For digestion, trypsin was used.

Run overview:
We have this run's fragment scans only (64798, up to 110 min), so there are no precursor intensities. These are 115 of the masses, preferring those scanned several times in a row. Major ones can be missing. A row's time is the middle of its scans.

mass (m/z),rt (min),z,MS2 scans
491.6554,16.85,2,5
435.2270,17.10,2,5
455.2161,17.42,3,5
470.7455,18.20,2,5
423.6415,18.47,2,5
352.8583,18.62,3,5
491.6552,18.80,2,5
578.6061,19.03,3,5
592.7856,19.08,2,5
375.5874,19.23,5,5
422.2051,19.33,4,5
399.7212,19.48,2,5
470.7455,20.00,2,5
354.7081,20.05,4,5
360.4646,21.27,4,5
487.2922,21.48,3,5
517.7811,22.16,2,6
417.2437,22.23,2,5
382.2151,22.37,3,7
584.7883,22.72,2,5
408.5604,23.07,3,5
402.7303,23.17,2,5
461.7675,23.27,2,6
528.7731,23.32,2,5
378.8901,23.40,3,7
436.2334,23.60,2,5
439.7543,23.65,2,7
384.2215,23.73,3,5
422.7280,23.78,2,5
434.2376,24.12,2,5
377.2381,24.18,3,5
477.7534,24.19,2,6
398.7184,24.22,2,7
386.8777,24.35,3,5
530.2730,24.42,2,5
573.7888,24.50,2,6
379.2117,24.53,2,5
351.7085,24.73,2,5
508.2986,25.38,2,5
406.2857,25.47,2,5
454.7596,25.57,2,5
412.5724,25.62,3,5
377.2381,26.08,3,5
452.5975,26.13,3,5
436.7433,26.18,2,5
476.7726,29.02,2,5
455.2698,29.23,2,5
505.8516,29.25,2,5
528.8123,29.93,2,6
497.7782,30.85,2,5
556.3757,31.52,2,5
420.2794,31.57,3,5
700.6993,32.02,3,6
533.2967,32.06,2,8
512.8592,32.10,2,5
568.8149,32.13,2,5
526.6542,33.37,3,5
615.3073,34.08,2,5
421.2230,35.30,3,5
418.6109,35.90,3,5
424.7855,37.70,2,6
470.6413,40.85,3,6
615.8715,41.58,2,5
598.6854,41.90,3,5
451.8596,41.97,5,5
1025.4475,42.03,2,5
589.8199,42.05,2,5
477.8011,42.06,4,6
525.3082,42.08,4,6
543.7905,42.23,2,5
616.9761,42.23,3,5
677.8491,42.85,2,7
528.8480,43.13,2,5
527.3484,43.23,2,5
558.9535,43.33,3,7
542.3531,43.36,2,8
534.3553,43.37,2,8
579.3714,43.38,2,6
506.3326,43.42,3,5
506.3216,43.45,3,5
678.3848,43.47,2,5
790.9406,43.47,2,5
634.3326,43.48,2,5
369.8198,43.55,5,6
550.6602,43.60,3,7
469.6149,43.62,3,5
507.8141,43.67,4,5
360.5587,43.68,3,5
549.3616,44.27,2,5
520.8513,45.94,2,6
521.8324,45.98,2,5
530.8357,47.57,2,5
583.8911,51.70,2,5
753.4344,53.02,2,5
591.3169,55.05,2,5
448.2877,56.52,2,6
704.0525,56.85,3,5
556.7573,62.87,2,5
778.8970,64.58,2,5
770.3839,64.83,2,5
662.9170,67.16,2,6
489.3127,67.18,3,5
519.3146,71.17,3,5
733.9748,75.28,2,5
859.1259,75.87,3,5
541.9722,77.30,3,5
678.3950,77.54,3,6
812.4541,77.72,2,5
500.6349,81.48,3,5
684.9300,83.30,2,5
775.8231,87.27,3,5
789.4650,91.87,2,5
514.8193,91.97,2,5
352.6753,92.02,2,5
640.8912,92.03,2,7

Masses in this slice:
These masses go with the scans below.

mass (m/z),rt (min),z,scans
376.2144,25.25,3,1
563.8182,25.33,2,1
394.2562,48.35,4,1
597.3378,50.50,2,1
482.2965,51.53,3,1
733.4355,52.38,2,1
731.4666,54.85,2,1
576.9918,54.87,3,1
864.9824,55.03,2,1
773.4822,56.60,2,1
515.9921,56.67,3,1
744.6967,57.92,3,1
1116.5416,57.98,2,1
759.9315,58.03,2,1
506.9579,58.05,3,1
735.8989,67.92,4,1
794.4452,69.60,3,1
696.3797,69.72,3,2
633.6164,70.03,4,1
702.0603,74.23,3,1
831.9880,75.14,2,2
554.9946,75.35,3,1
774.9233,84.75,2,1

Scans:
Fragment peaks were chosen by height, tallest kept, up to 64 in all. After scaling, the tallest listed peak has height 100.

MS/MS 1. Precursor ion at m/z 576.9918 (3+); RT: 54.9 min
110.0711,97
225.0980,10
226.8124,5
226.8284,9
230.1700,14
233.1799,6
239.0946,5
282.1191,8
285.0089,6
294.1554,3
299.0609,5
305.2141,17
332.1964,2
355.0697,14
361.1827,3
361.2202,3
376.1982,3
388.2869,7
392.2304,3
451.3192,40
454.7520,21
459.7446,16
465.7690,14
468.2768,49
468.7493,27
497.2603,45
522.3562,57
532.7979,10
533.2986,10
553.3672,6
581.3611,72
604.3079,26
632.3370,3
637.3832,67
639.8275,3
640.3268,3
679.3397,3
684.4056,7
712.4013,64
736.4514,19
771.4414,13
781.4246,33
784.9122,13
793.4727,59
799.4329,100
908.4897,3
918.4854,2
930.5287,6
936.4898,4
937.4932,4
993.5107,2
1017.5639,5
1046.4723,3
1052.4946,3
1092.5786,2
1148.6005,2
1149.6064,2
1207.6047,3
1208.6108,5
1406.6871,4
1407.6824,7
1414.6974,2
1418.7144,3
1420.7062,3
Best match: [TMTpro]-YLMSHGVDAK[TMTpro], probability 0.99
Assigned peaks: 451.3192 (y1), 522.3562 (y2), 637.3832 (y3), 736.4514 (y4), 793.4727 (y5), 930.5287 (y6), 465.7690 (y6^2), 1017.5639 (y7), 1148.6005 (y8), 468.2768 (b1), 581.3611 (b2), 712.4013 (b3), 799.4329 (b4), 936.4898 (b5), 468.7493 (b5^2), 993.5107 (b6), 497.2603 (b6^2), 1092.5786 (b7), 1207.6047 (b8), 604.3079 (b8^2), 639.8275 (b9^2), 781.4246 (b4-H2O), 918.4854 (b5-H2O), 459.7446 (b5-H2O^2), 553.3672 (a2), 684.4056 (a3), 771.4414 (a4), 225.0980 (internal SH), 282.1191 (internal SHG), 294.1554 (internal HGV), 110.0711 (imm H), 305.2141 (whole tag), 640.3268 (b9^2+i), 937.4932 (b5+i), 1149.6064 (y8+i)

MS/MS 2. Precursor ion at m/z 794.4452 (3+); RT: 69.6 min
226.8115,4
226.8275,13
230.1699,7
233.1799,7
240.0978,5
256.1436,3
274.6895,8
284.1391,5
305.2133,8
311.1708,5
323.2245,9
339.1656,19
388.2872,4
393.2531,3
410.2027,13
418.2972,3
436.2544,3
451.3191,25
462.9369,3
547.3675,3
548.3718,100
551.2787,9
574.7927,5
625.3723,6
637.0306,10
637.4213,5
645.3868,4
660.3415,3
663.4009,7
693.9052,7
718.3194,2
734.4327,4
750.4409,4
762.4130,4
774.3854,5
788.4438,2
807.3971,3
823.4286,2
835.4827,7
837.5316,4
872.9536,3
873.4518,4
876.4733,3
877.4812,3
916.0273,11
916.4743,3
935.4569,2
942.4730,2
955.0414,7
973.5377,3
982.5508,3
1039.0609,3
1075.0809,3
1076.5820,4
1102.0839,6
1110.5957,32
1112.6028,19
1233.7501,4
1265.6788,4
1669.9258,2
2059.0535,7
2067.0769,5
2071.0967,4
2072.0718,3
Best match: [TMTpro]-MDQQGAGRPWITVSVK[TMTpro], probability 0.99
Assigned peaks: 451.3191 (y1), 637.4213 (y3), 837.5316 (y5), 1233.7501 (y8), 916.0273 (y14^2), 973.5377 (y15^2), 436.2544 (b1), 551.2787 (b2), 807.3971 (b4), 935.4569 (b6), 574.7927 (b8^2), 823.4286 (b12^2), 872.9536 (b13^2), 916.4743 (b14^2), 788.4438 (prec-H2O^3), 305.2133 (whole tag), 873.4518 (b13^2+i)

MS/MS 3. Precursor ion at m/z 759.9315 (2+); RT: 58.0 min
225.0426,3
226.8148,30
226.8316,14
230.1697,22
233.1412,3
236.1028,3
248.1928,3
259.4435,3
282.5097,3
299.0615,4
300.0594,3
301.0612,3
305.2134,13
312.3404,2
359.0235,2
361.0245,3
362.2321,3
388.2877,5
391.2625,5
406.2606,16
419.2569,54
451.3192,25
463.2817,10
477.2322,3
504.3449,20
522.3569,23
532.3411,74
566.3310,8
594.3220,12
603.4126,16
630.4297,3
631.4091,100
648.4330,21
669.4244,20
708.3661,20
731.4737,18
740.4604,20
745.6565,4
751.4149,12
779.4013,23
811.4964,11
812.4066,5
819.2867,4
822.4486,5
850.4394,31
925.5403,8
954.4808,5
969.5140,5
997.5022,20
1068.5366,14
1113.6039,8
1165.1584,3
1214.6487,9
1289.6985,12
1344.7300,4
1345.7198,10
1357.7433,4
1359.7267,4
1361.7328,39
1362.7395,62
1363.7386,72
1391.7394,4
Best match: [TMTpro]-TGMNAAFAK[TMTpro], probability 0.99
Assigned peaks: 451.3192 (y1), 522.3569 (y2), 669.4244 (y3), 740.4604 (y4), 811.4964 (y5), 925.5403 (y6), 1113.6039 (y8), 406.2606 (b1), 463.2817 (b2), 594.3220 (b3), 708.3661 (b4), 779.4013 (b5), 850.4394 (b6), 997.5022 (b7), 1068.5366 (b8), 504.3449 (y2-H2O), 566.3310 (a3), 822.4486 (a6), 969.5140 (a7), 751.4149 (prec-NH3^2), 305.2134 (whole tag)

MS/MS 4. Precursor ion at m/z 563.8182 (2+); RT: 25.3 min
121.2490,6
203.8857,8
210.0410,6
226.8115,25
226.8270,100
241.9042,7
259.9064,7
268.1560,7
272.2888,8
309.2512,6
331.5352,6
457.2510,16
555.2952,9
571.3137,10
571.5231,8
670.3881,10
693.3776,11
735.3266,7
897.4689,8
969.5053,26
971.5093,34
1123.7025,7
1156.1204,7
Best match: [TMTpro]-EHVPNAR, probability 0.90
Assigned peaks: 457.2510 (y4), 693.3776 (y6), 571.3137 (b2), 670.3881 (b3), 555.2952 (prec-NH3^2)

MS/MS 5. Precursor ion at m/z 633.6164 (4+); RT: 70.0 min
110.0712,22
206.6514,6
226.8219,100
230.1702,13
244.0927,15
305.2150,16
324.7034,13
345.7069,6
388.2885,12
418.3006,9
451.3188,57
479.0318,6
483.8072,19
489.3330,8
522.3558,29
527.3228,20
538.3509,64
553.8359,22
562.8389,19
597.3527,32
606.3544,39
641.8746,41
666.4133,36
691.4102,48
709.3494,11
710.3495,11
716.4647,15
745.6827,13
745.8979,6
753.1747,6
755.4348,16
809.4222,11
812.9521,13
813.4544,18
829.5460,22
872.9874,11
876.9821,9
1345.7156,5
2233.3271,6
Best match: [TMTpro]-AIQVLHSASAVQDQLQSK[TMTpro], probability 0.99
Assigned peaks: 451.3188 (y1), 538.3509 (y2), 666.4133 (y3), 489.3330 (b2), 716.4647 (b4), 829.5460 (b5), 483.8072 (b6^2), 527.3228 (b7^2), 562.8389 (b8^2), 606.3544 (b9^2), 641.8746 (b10^2), 691.4102 (b11^2), 755.4348 (b12^2), 812.9521 (b13^2), 876.9821 (b14^2), 324.7034 (y3-H2O^2), 553.8359 (b8-H2O^2), 597.3527 (b9-H2O^2), 244.0927 (internal QD), 110.0712 (imm H), 305.2150 (whole tag), 813.4544 (b13^2+i)

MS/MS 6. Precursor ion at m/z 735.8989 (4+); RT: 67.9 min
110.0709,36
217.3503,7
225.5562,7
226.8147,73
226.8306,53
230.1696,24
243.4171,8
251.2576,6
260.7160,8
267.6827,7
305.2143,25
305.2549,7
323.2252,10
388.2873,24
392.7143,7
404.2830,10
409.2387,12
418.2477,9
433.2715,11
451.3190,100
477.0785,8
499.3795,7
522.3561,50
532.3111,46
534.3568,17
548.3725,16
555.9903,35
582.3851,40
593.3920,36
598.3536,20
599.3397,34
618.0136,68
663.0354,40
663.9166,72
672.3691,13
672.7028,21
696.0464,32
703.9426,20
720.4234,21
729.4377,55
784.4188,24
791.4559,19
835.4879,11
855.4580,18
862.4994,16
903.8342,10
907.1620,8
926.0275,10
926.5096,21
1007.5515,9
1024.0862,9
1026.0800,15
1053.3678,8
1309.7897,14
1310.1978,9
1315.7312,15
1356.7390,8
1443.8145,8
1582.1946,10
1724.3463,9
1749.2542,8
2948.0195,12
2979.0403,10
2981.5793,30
Best match: [TMTpro]-LK[TMTpro]ELAYMHAEGYAAGEM[Oxidation]K[TMTpro], probability 0.99
Assigned peaks: 451.3190 (y1), 598.3536 (y2), 784.4188 (y4), 392.7143 (y4^2), 855.4580 (y5), 582.3851 (b5^2), 663.9166 (b6^2), 729.4377 (b7^2), 532.3111 (b8^3), 555.9903 (b9^3), 618.0136 (b11^3), 672.3691 (b12^3), 696.0464 (b13^3), 534.3568 (y2-CH4SO), 720.4234 (y4-CH4SO), 791.4559 (y5-CH4SO), 862.4994 (y6-CH4SO), 1309.7897 (b6-NH3), 110.0709 (imm H), 305.2143 (whole tag), 672.7028 (b12^3+i)

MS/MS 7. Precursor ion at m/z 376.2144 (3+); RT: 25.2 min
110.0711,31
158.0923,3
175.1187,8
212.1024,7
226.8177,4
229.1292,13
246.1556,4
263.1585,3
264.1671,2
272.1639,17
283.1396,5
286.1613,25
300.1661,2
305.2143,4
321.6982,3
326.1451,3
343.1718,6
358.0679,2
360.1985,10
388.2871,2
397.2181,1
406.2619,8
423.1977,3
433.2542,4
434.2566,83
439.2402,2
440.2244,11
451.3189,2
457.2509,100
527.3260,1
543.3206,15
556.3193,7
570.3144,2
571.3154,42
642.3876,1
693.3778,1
The same neutral mass as scan 4, in a different charge state and at about the same time. The peaks in common include that scan's b2, y4 and y6.
Best match: [TMTpro]-EHVPNAR, probability 0.99
Assigned peaks: 175.1187 (y1), 246.1556 (y2), 360.1985 (y3), 457.2509 (y4), 229.1292 (y4^2), 556.3193 (y5), 693.3778 (y6), 434.2566 (b1), 571.3154 (b2), 286.1613 (b2^2), 158.0923 (y1-NH3), 343.1718 (y3-NH3), 439.2402 (y4-H2O), 440.2244 (y4-NH3), 406.2619 (a1), 543.3206 (a2), 642.3876 (a3), 212.1024 (internal PN), 283.1396 (internal PNA), 110.0711 (imm H), 305.2143 (whole tag)

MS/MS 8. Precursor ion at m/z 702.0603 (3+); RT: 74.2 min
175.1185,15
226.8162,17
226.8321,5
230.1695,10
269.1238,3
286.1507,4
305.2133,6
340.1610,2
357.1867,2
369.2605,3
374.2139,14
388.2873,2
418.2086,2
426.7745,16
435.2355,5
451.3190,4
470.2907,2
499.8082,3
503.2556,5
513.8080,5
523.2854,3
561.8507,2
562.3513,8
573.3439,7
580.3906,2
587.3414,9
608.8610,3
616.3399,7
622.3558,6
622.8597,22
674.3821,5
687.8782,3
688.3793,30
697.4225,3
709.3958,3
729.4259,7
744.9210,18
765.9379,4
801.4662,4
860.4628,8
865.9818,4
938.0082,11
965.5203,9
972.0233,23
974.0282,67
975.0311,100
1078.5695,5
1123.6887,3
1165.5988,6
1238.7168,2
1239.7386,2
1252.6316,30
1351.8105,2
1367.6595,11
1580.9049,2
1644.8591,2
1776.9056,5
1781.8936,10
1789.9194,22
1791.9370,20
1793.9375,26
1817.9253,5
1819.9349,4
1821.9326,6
Best match: [TMTpro]-K[TMTpro]DSSFAMLLEAQR, probability 0.99
Assigned peaks: 175.1185 (y1), 374.2139 (y3), 503.2556 (y4), 616.3399 (y5), 729.4259 (y6), 860.4628 (y7), 1078.5695 (y9), 1165.5988 (y10), 1252.6316 (y11), 1367.6595 (y12), 369.2605 (b1^2), 426.7745 (b2^2), 470.2907 (b3^2), 513.8080 (b4^2), 587.3414 (b5^2), 622.8597 (b6^2), 688.3793 (b7^2), 744.9210 (b8^2), 801.4662 (b9^2), 865.9818 (b10^2), 286.1507 (y2-NH3), 357.1867 (y3-NH3), 305.2133 (whole tag)

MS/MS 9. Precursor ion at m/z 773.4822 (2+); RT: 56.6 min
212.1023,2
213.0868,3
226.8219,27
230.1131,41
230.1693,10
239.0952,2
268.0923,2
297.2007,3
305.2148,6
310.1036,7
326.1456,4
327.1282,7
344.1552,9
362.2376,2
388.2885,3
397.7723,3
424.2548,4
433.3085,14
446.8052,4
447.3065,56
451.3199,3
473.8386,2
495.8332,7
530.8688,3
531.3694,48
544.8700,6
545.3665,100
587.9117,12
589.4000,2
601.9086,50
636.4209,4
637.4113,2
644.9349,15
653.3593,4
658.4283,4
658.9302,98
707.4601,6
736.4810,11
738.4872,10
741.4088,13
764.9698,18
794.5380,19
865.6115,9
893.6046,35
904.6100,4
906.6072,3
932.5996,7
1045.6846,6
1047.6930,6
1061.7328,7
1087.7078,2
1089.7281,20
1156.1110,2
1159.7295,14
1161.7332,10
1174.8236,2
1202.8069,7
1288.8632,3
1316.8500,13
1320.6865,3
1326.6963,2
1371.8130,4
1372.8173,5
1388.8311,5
Best match: [TMTpro]-GK[TMTpro]VPVINPN, probability 0.99
Assigned peaks: 230.1131 (y2), 344.1552 (y3), 653.3593 (y6), 362.2376 (b1), 794.5380 (b2), 893.6046 (b3), 495.8332 (b4^2), 1089.7281 (b5), 545.3665 (b5^2), 1202.8069 (b6), 601.9086 (b6^2), 1316.8500 (b7), 658.9302 (b7^2), 707.4601 (b8^2), 212.1023 (y2-H2O), 213.0868 (y2-NH3), 326.1456 (y3-H2O), 327.1282 (y3-NH3), 865.6115 (a3), 1061.7328 (a5), 1288.8632 (a7), 764.9698 (prec-NH3^2), 424.2548 (internal PVIN), 305.2148 (whole tag)

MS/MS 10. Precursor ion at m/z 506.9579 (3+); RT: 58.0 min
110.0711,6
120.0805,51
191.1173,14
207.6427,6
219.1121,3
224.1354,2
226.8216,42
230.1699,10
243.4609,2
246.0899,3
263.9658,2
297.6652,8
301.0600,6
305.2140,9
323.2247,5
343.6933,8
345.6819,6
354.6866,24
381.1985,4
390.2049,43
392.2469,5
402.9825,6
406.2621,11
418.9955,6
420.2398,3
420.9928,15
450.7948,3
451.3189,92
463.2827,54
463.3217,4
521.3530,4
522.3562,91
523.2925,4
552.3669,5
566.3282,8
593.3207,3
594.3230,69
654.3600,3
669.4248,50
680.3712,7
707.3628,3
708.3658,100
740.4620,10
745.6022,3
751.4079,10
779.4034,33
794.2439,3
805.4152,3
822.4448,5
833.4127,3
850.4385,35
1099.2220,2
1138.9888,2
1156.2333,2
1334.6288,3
Same neutral mass as scan 3, in a different charge state and at about the same time. Shared peaks include scan 3's b3, b4, b5, b6, y1, y2, y3 and y4.
Best match: [TMTpro]-TGMNAAFAK[TMTpro], probability 0.99
Assigned peaks: 451.3189 (y1), 522.3562 (y2), 669.4248 (y3), 740.4620 (y4), 406.2621 (b1), 463.2827 (b2), 594.3230 (b3), 708.3658 (b4), 779.4034 (b5), 850.4385 (b6), 833.4127 (b6-NH3), 566.3282 (a3), 680.3712 (a4), 751.4079 (a5), 822.4448 (a6), 191.1173 (internal AF-CO), 219.1121 (internal AF), 246.0899 (internal MN), 120.0805 (imm F), 305.2140 (whole tag)

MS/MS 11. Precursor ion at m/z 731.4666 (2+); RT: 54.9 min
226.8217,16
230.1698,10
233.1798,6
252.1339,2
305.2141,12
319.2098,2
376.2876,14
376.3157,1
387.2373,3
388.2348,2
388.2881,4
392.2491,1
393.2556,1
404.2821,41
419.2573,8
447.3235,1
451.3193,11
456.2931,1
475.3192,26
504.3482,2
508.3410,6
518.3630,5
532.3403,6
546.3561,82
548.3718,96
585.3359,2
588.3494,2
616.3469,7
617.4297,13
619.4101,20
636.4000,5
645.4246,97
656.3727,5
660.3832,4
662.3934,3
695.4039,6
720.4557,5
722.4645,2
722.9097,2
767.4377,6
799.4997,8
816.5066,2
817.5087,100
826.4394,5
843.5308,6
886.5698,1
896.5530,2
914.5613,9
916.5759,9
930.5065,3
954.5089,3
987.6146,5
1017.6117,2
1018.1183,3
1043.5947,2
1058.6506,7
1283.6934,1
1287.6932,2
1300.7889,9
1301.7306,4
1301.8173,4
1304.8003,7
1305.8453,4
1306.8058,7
Best match: [TMTpro]-VAAVPTAPK[TMTpro], probability 0.99
Assigned peaks: 451.3193 (y1), 548.3718 (y2), 619.4101 (y3), 720.4557 (y4), 817.5087 (y5), 916.5759 (y6), 987.6146 (y7), 1058.6506 (y8), 404.2821 (b1), 475.3192 (b2), 546.3561 (b3), 645.4246 (b4), 843.5308 (b6), 914.5613 (b7), 799.4997 (y5-H2O), 896.5530 (b7-H2O), 376.2876 (a1), 447.3235 (a2), 518.3630 (a3), 617.4297 (a4), 886.5698 (a7), 722.4645 (prec-H2O^2), 305.2141 (whole tag)
Probably mixed in: [TMTpro]-NLYMQGK[TMTpro], 2+, precursor 731.42. Ions: 508.3410 (y2), 532.3403 (b2), 636.4000 (y3), 695.4039 (b3), 767.4377 (y4), 826.4394 (b4), 930.5065 (y5)

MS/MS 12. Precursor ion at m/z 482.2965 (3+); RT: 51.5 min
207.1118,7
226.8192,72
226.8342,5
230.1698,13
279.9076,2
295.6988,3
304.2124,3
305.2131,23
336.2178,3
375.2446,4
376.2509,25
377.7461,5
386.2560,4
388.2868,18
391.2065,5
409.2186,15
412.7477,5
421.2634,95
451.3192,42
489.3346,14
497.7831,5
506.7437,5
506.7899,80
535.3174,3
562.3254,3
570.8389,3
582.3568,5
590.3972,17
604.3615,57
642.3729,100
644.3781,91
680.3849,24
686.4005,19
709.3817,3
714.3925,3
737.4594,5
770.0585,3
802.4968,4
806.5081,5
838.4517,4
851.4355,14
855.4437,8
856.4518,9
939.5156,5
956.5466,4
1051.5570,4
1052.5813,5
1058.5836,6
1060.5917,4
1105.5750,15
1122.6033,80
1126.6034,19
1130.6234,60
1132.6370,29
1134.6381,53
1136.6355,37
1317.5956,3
Best match: [TMTpro]-AIDSFRK[TMTpro], probability 0.99
Assigned peaks: 451.3192 (y1), 304.2124 (y2^2), 377.7461 (y3^2), 421.2634 (y4^2), 956.5466 (y5), 535.3174 (y6^2), 376.2509 (b1), 489.3346 (b2), 604.3615 (b3), 497.7831 (b6^2), 590.3972 (y2-NH3), 295.6988 (y2-NH3^2), 737.4594 (y3-NH3), 412.7477 (y4-NH3^2), 939.5156 (y5-NH3), 391.2065 (internal SFR), 305.2131 (whole tag)

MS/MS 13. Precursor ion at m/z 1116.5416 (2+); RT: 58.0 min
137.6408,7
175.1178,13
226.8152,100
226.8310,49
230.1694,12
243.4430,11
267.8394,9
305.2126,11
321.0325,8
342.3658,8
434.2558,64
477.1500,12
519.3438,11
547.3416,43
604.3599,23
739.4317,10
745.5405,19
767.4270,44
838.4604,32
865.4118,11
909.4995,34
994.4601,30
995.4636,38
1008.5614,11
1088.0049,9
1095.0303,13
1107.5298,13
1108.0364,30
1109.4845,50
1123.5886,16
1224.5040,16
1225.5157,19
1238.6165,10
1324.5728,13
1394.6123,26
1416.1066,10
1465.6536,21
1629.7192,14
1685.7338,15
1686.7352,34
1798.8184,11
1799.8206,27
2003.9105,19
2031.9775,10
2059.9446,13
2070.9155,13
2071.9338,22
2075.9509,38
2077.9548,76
Best match: [TMTpro]-ELGYAAVDDETTQQTMR, probability 0.99
Assigned peaks: 175.1178 (y1), 865.4118 (y7), 994.4601 (y8), 1109.4845 (y9), 1224.5040 (y10), 1394.6123 (y12), 1465.6536 (y13), 1685.7338 (y15), 1798.8184 (y16), 434.2558 (b1), 547.3416 (b2), 604.3599 (b3), 767.4270 (b4), 838.4604 (b5), 909.4995 (b6), 1008.5614 (b7), 1123.5886 (b8), 1238.6165 (b9), 519.3438 (a2), 739.4317 (a4), 1107.5298 (prec-H2O^2), 1108.0364 (prec-NH3^2), 305.2126 (whole tag), 1225.5157 (y10+i)

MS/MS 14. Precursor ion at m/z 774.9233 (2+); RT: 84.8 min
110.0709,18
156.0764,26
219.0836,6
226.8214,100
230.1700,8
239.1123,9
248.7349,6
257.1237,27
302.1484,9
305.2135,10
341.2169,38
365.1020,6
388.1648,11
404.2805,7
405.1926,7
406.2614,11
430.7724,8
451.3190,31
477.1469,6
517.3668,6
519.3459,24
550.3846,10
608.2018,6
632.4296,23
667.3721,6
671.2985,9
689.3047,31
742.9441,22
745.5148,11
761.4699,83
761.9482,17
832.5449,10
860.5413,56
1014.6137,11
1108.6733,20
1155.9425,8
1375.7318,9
Best match: [TMTpro]-TLIEVPGFMTH, probability 0.99
Assigned peaks: 156.0764 (y1), 257.1237 (y2), 388.1648 (y3), 689.3047 (y6), 406.2614 (b1), 519.3459 (b2), 632.4296 (b3), 761.4699 (b4), 860.5413 (b5), 1014.6137 (b7), 239.1123 (y2-H2O), 671.2985 (y6-H2O), 832.5449 (a5), 302.1484 (internal PGF), 110.0709 (imm H), 305.2135 (whole tag)

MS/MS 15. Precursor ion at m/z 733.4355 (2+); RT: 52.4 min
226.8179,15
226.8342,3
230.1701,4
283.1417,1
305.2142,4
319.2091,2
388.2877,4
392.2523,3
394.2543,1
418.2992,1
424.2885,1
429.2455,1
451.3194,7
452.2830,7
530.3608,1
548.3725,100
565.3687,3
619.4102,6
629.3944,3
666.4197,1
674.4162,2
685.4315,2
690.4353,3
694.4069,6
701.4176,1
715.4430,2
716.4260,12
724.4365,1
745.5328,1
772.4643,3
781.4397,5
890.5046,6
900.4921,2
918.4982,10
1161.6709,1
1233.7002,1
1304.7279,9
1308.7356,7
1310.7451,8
Best match: [TMTpro]-FLESHPK[TMTpro], probability 0.99
Assigned peaks: 451.3194 (y1), 548.3725 (y2), 685.4315 (y3), 772.4643 (y4), 452.2830 (b1), 565.3687 (b2), 694.4069 (b3), 781.4397 (b4), 918.4982 (b5), 530.3608 (y2-H2O), 900.4921 (b5-H2O), 424.2885 (a1), 666.4197 (a3), 890.5046 (a5), 724.4365 (prec-H2O^2), 305.2142 (whole tag)

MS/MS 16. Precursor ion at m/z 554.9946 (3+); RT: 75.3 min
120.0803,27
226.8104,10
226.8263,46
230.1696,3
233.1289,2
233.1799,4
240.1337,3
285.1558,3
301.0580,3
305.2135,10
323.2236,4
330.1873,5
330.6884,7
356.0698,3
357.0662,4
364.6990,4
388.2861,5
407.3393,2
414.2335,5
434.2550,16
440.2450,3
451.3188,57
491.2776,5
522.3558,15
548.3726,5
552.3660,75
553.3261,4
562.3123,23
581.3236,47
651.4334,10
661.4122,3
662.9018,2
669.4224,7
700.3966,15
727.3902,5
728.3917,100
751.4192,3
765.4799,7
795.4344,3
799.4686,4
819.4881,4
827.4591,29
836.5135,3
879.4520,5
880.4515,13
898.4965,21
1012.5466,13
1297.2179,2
Best match: [TMTpro]-EFFVANVTK[TMTpro], probability 0.99
Assigned peaks: 451.3188 (y1), 552.3660 (y2), 651.4334 (y3), 765.4799 (y4), 836.5135 (y5), 434.2550 (b1), 581.3236 (b2), 728.3917 (b3), 827.4591 (b4), 898.4965 (b5), 1012.5466 (b6), 819.4881 (y5-NH3), 553.3261 (a2), 700.3966 (a3), 799.4686 (a4), 285.1558 (internal VAN), 120.0803 (imm F), 305.2135 (whole tag)

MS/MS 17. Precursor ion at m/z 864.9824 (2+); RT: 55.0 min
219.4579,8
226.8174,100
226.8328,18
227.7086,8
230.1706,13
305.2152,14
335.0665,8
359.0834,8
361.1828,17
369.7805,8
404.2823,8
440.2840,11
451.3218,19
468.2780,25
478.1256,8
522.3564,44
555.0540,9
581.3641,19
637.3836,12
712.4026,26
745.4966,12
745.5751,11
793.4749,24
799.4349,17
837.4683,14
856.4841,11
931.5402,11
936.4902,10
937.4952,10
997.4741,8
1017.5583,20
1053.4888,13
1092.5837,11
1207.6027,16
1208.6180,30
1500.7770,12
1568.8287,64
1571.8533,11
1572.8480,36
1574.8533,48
Same neutral mass as scan 1, in a different charge state and at about the same time. The peaks in common include scan 1's b5, b7, b8, y1, y2, y3, y5 and y7.
Best match: [TMTpro]-YLMSHGVDAK[TMTpro], probability 0.99
Assigned peaks: 451.3218 (y1), 522.3564 (y2), 637.3836 (y3), 793.4749 (y5), 1017.5583 (y7), 468.2780 (b1), 581.3641 (b2), 712.4026 (b3), 799.4349 (b4), 936.4902 (b5), 1092.5837 (b7), 1207.6027 (b8), 440.2840 (a1), 305.2152 (whole tag), 937.4952 (b5+i)

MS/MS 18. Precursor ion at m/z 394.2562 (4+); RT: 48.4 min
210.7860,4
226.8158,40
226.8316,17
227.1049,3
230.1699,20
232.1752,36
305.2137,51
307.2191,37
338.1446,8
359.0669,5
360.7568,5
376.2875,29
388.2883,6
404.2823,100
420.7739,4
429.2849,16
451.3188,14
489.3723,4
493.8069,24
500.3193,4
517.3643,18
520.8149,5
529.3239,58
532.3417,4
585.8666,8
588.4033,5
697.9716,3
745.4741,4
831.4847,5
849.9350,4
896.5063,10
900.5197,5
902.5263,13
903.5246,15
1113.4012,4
Best match: [TMTpro]-VIAEHLRK[TMTpro], probability 0.99
Assigned peaks: 451.3188 (y1), 360.7568 (y3^2), 429.2849 (y4^2), 493.8069 (y5^2), 529.3239 (y6^2), 585.8666 (y7^2), 404.2823 (b1), 517.3643 (b2), 588.4033 (b3), 420.7739 (y4-NH3^2), 520.8149 (y6-NH3^2), 376.2875 (a1), 489.3723 (a2), 338.1446 (internal AEH), 305.2137 (whole tag)

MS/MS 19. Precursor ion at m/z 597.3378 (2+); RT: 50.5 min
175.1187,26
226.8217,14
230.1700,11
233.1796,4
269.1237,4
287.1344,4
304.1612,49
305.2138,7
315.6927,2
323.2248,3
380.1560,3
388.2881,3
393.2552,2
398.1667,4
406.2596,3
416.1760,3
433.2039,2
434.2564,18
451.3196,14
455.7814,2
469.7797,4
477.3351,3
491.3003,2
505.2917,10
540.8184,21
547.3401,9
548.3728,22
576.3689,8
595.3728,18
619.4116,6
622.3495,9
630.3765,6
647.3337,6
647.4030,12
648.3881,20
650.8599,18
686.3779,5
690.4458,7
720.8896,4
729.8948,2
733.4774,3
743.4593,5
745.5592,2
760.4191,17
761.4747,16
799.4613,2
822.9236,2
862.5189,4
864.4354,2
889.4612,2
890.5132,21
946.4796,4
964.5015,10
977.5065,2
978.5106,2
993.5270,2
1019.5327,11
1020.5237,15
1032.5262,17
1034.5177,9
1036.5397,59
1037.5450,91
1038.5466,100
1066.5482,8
Best match: [TMTpro]-EITLEER, probability 0.99
Assigned peaks: 175.1187 (y1), 304.1612 (y2), 433.2039 (y3), 647.3337 (y5), 760.4191 (y6), 434.2564 (b1), 547.3401 (b2), 648.3881 (b3), 761.4747 (b4), 890.5132 (b5), 287.1344 (y2-NH3), 416.1760 (y3-NH3), 630.3765 (b3-H2O), 743.4593 (b4-H2O), 406.2596 (a1), 733.4774 (a4), 862.5189 (a5), 305.2138 (whole tag)

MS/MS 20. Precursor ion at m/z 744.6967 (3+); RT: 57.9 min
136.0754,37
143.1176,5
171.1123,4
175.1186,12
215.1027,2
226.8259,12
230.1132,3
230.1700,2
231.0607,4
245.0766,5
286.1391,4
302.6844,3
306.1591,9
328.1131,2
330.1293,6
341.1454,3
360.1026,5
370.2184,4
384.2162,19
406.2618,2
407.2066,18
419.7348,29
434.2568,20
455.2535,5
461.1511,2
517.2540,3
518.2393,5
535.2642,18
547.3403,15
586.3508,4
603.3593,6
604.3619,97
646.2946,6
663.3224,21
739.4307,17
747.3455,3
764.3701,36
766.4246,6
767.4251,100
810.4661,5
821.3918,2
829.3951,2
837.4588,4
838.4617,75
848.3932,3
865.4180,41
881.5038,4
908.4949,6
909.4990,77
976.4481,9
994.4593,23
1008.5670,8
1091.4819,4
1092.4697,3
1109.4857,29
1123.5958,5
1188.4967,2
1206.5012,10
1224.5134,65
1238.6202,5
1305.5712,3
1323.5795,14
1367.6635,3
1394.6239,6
Same neutral mass as scan 13, at another charge and at about the same time. Shared peaks include that scan's b8, b9, y1, y7, y8, y9, y10 and y12.
Best match: [TMTpro]-ELGYAAVDDETTQQTMR, probability 0.99
Assigned peaks: 175.1186 (y1), 306.1591 (y2), 407.2066 (y3), 535.2642 (y4), 663.3224 (y5), 764.3701 (y6), 865.4180 (y7), 994.4593 (y8), 1109.4857 (y9), 1224.5134 (y10), 1323.5795 (y11), 1394.6239 (y12), 434.2568 (b1), 547.3403 (b2), 604.3619 (b3), 767.4251 (b4), 838.4617 (b5), 909.4990 (b6), 1008.5670 (b7), 1123.5958 (b8), 1238.6202 (b9), 1367.6635 (b10), 517.2540 (y4-H2O), 518.2393 (y4-NH3), 646.2946 (y5-NH3), 747.3455 (y6-NH3), 848.3932 (y7-NH3), 976.4481 (y8-H2O), 1091.4819 (y9-H2O), 1092.4697 (y9-NH3), 1206.5012 (y10-H2O), 1305.5712 (y11-H2O), 586.3508 (b3-H2O), 406.2618 (a1), 739.4307 (a4), 810.4661 (a5), 881.5038 (a6), 143.1176 (internal LG-CO), 171.1123 (internal LG), 215.1027 (internal VD), 230.1132 (internal TQ), 231.0607 (internal DD), 245.0766 (internal DE), 286.1391 (internal AVD), 330.1293 (internal VDD), 360.1026 (internal DDE), 461.1511 (internal DDET), 136.0754 (imm Y)

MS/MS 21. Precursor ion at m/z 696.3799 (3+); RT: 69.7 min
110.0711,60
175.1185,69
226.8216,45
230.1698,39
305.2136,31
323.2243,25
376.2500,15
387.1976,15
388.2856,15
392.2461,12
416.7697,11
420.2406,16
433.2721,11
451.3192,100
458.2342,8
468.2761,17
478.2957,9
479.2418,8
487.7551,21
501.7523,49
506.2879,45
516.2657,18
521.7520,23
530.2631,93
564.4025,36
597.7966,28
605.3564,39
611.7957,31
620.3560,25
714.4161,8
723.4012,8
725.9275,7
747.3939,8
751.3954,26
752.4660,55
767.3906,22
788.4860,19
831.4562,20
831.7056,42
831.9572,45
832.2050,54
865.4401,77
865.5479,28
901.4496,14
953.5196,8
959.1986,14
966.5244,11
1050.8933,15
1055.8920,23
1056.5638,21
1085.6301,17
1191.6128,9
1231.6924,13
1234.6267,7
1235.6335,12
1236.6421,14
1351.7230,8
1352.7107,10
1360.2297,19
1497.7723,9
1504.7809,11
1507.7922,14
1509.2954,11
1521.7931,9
Best match: [TMTpro]-DVTMNHGYLGMIK[TMTpro], probability 0.99
Assigned peaks: 451.3192 (y1), 564.4025 (y2), 752.4660 (y4), 865.5479 (y5), 1085.6301 (y7), 420.2406 (b1), 620.3560 (b3), 751.3954 (b4), 865.4401 (b5), 501.7523 (b6^2), 530.2631 (b7^2), 611.7957 (b8^2), 521.7520 (b7-NH3^2), 392.2461 (a1), 723.4012 (a4), 110.0711 (imm H), 305.2136 (whole tag)

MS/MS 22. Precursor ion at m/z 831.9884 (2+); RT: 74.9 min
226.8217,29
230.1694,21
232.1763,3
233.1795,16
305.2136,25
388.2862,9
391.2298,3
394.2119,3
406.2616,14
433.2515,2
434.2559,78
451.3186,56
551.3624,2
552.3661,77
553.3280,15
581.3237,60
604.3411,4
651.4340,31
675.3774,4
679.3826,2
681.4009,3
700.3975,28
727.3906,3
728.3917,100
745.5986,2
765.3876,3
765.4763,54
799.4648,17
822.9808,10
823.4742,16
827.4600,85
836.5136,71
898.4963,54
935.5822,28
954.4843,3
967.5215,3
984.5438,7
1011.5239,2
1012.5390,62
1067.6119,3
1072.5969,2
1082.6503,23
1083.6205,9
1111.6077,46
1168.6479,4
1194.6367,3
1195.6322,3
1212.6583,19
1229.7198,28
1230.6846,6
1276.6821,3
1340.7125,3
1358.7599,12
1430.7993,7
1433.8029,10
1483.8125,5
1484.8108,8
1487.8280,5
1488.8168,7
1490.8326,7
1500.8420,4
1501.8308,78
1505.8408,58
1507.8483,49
The same neutral mass as scan 16, in a different charge state and at about the same time. The peaks in common include that scan's b4, b5, b6, y1, y2, y3, y4 and y5.
Best match: [TMTpro]-EFFVANVTK[TMTpro], probability 0.99
Assigned peaks: 451.3186 (y1), 552.3661 (y2), 651.4340 (y3), 765.4763 (y4), 836.5136 (y5), 935.5822 (y6), 1082.6503 (y7), 1229.7198 (y8), 434.2559 (b1), 581.3237 (b2), 728.3917 (b3), 827.4600 (b4), 898.4963 (b5), 1012.5390 (b6), 1111.6077 (b7), 1212.6583 (b8), 1194.6367 (b8-H2O), 1195.6322 (b8-NH3), 406.2616 (a1), 553.3280 (a2), 700.3975 (a3), 799.4648 (a4), 984.5438 (a6), 822.9808 (prec-H2O^2), 823.4742 (prec-NH3^2), 394.2119 (internal FFV), 305.2136 (whole tag)

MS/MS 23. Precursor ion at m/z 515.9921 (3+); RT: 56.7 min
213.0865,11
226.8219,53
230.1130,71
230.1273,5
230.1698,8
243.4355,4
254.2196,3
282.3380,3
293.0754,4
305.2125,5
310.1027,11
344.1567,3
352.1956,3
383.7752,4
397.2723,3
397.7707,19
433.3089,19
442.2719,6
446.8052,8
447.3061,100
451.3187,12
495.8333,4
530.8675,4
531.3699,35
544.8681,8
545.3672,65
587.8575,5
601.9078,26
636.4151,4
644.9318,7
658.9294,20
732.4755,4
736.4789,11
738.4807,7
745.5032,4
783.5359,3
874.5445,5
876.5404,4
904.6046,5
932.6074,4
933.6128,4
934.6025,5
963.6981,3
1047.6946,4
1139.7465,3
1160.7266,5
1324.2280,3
The same neutral mass as scan 9, at another charge and at about the same time. Recurring here: scan 9's b4^2, b5^2, b6^2, b7^2, y2 and y3.
Best match: [TMTpro]-GK[TMTpro]VPVINPN, probability 0.99
Assigned peaks: 230.1130 (y2), 344.1567 (y3), 397.7707 (b2^2), 447.3061 (b3^2), 495.8333 (b4^2), 545.3672 (b5^2), 601.9078 (b6^2), 658.9294 (b7^2), 213.0865 (y2-NH3), 305.2125 (whole tag)

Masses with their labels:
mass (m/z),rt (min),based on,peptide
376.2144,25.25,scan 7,[TMTpro]-EHVPNAR
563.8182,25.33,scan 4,[TMTpro]-EHVPNAR
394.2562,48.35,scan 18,[TMTpro]-VIAEHLRK[TMTpro]
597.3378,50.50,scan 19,[TMTpro]-EITLEER
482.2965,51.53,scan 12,[TMTpro]-AIDSFRK[TMTpro]
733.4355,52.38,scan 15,[TMTpro]-FLESHPK[TMTpro]
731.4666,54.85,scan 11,[TMTpro]-VAAVPTAPK[TMTpro]
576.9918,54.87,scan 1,[TMTpro]-YLMSHGVDAK[TMTpro]
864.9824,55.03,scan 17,[TMTpro]-YLMSHGVDAK[TMTpro]
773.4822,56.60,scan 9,[TMTpro]-GK[TMTpro]VPVINPN
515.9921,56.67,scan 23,[TMTpro]-GK[TMTpro]VPVINPN
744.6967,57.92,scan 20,[TMTpro]-ELGYAAVDDETTQQTMR
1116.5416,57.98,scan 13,[TMTpro]-ELGYAAVDDETTQQTMR
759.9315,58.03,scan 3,[TMTpro]-TGMNAAFAK[TMTpro]
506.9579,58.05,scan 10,[TMTpro]-TGMNAAFAK[TMTpro]
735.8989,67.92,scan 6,[TMTpro]-LK[TMTpro]ELAYMHAEGYAAGEM[Oxidation]K[TMTpro]
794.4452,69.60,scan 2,[TMTpro]-MDQQGAGRPWITVSVK[TMTpro]
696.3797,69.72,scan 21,[TMTpro]-DVTMNHGYLGMIK[TMTpro]
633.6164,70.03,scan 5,[TMTpro]-AIQVLHSASAVQDQLQSK[TMTpro]
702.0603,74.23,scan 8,[TMTpro]-K[TMTpro]DSSFAMLLEAQR
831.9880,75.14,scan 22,[TMTpro]-EFFVANVTK[TMTpro]
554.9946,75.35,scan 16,[TMTpro]-EFFVANVTK[TMTpro]
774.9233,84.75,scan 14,[TMTpro]-TLIEVPGFMTH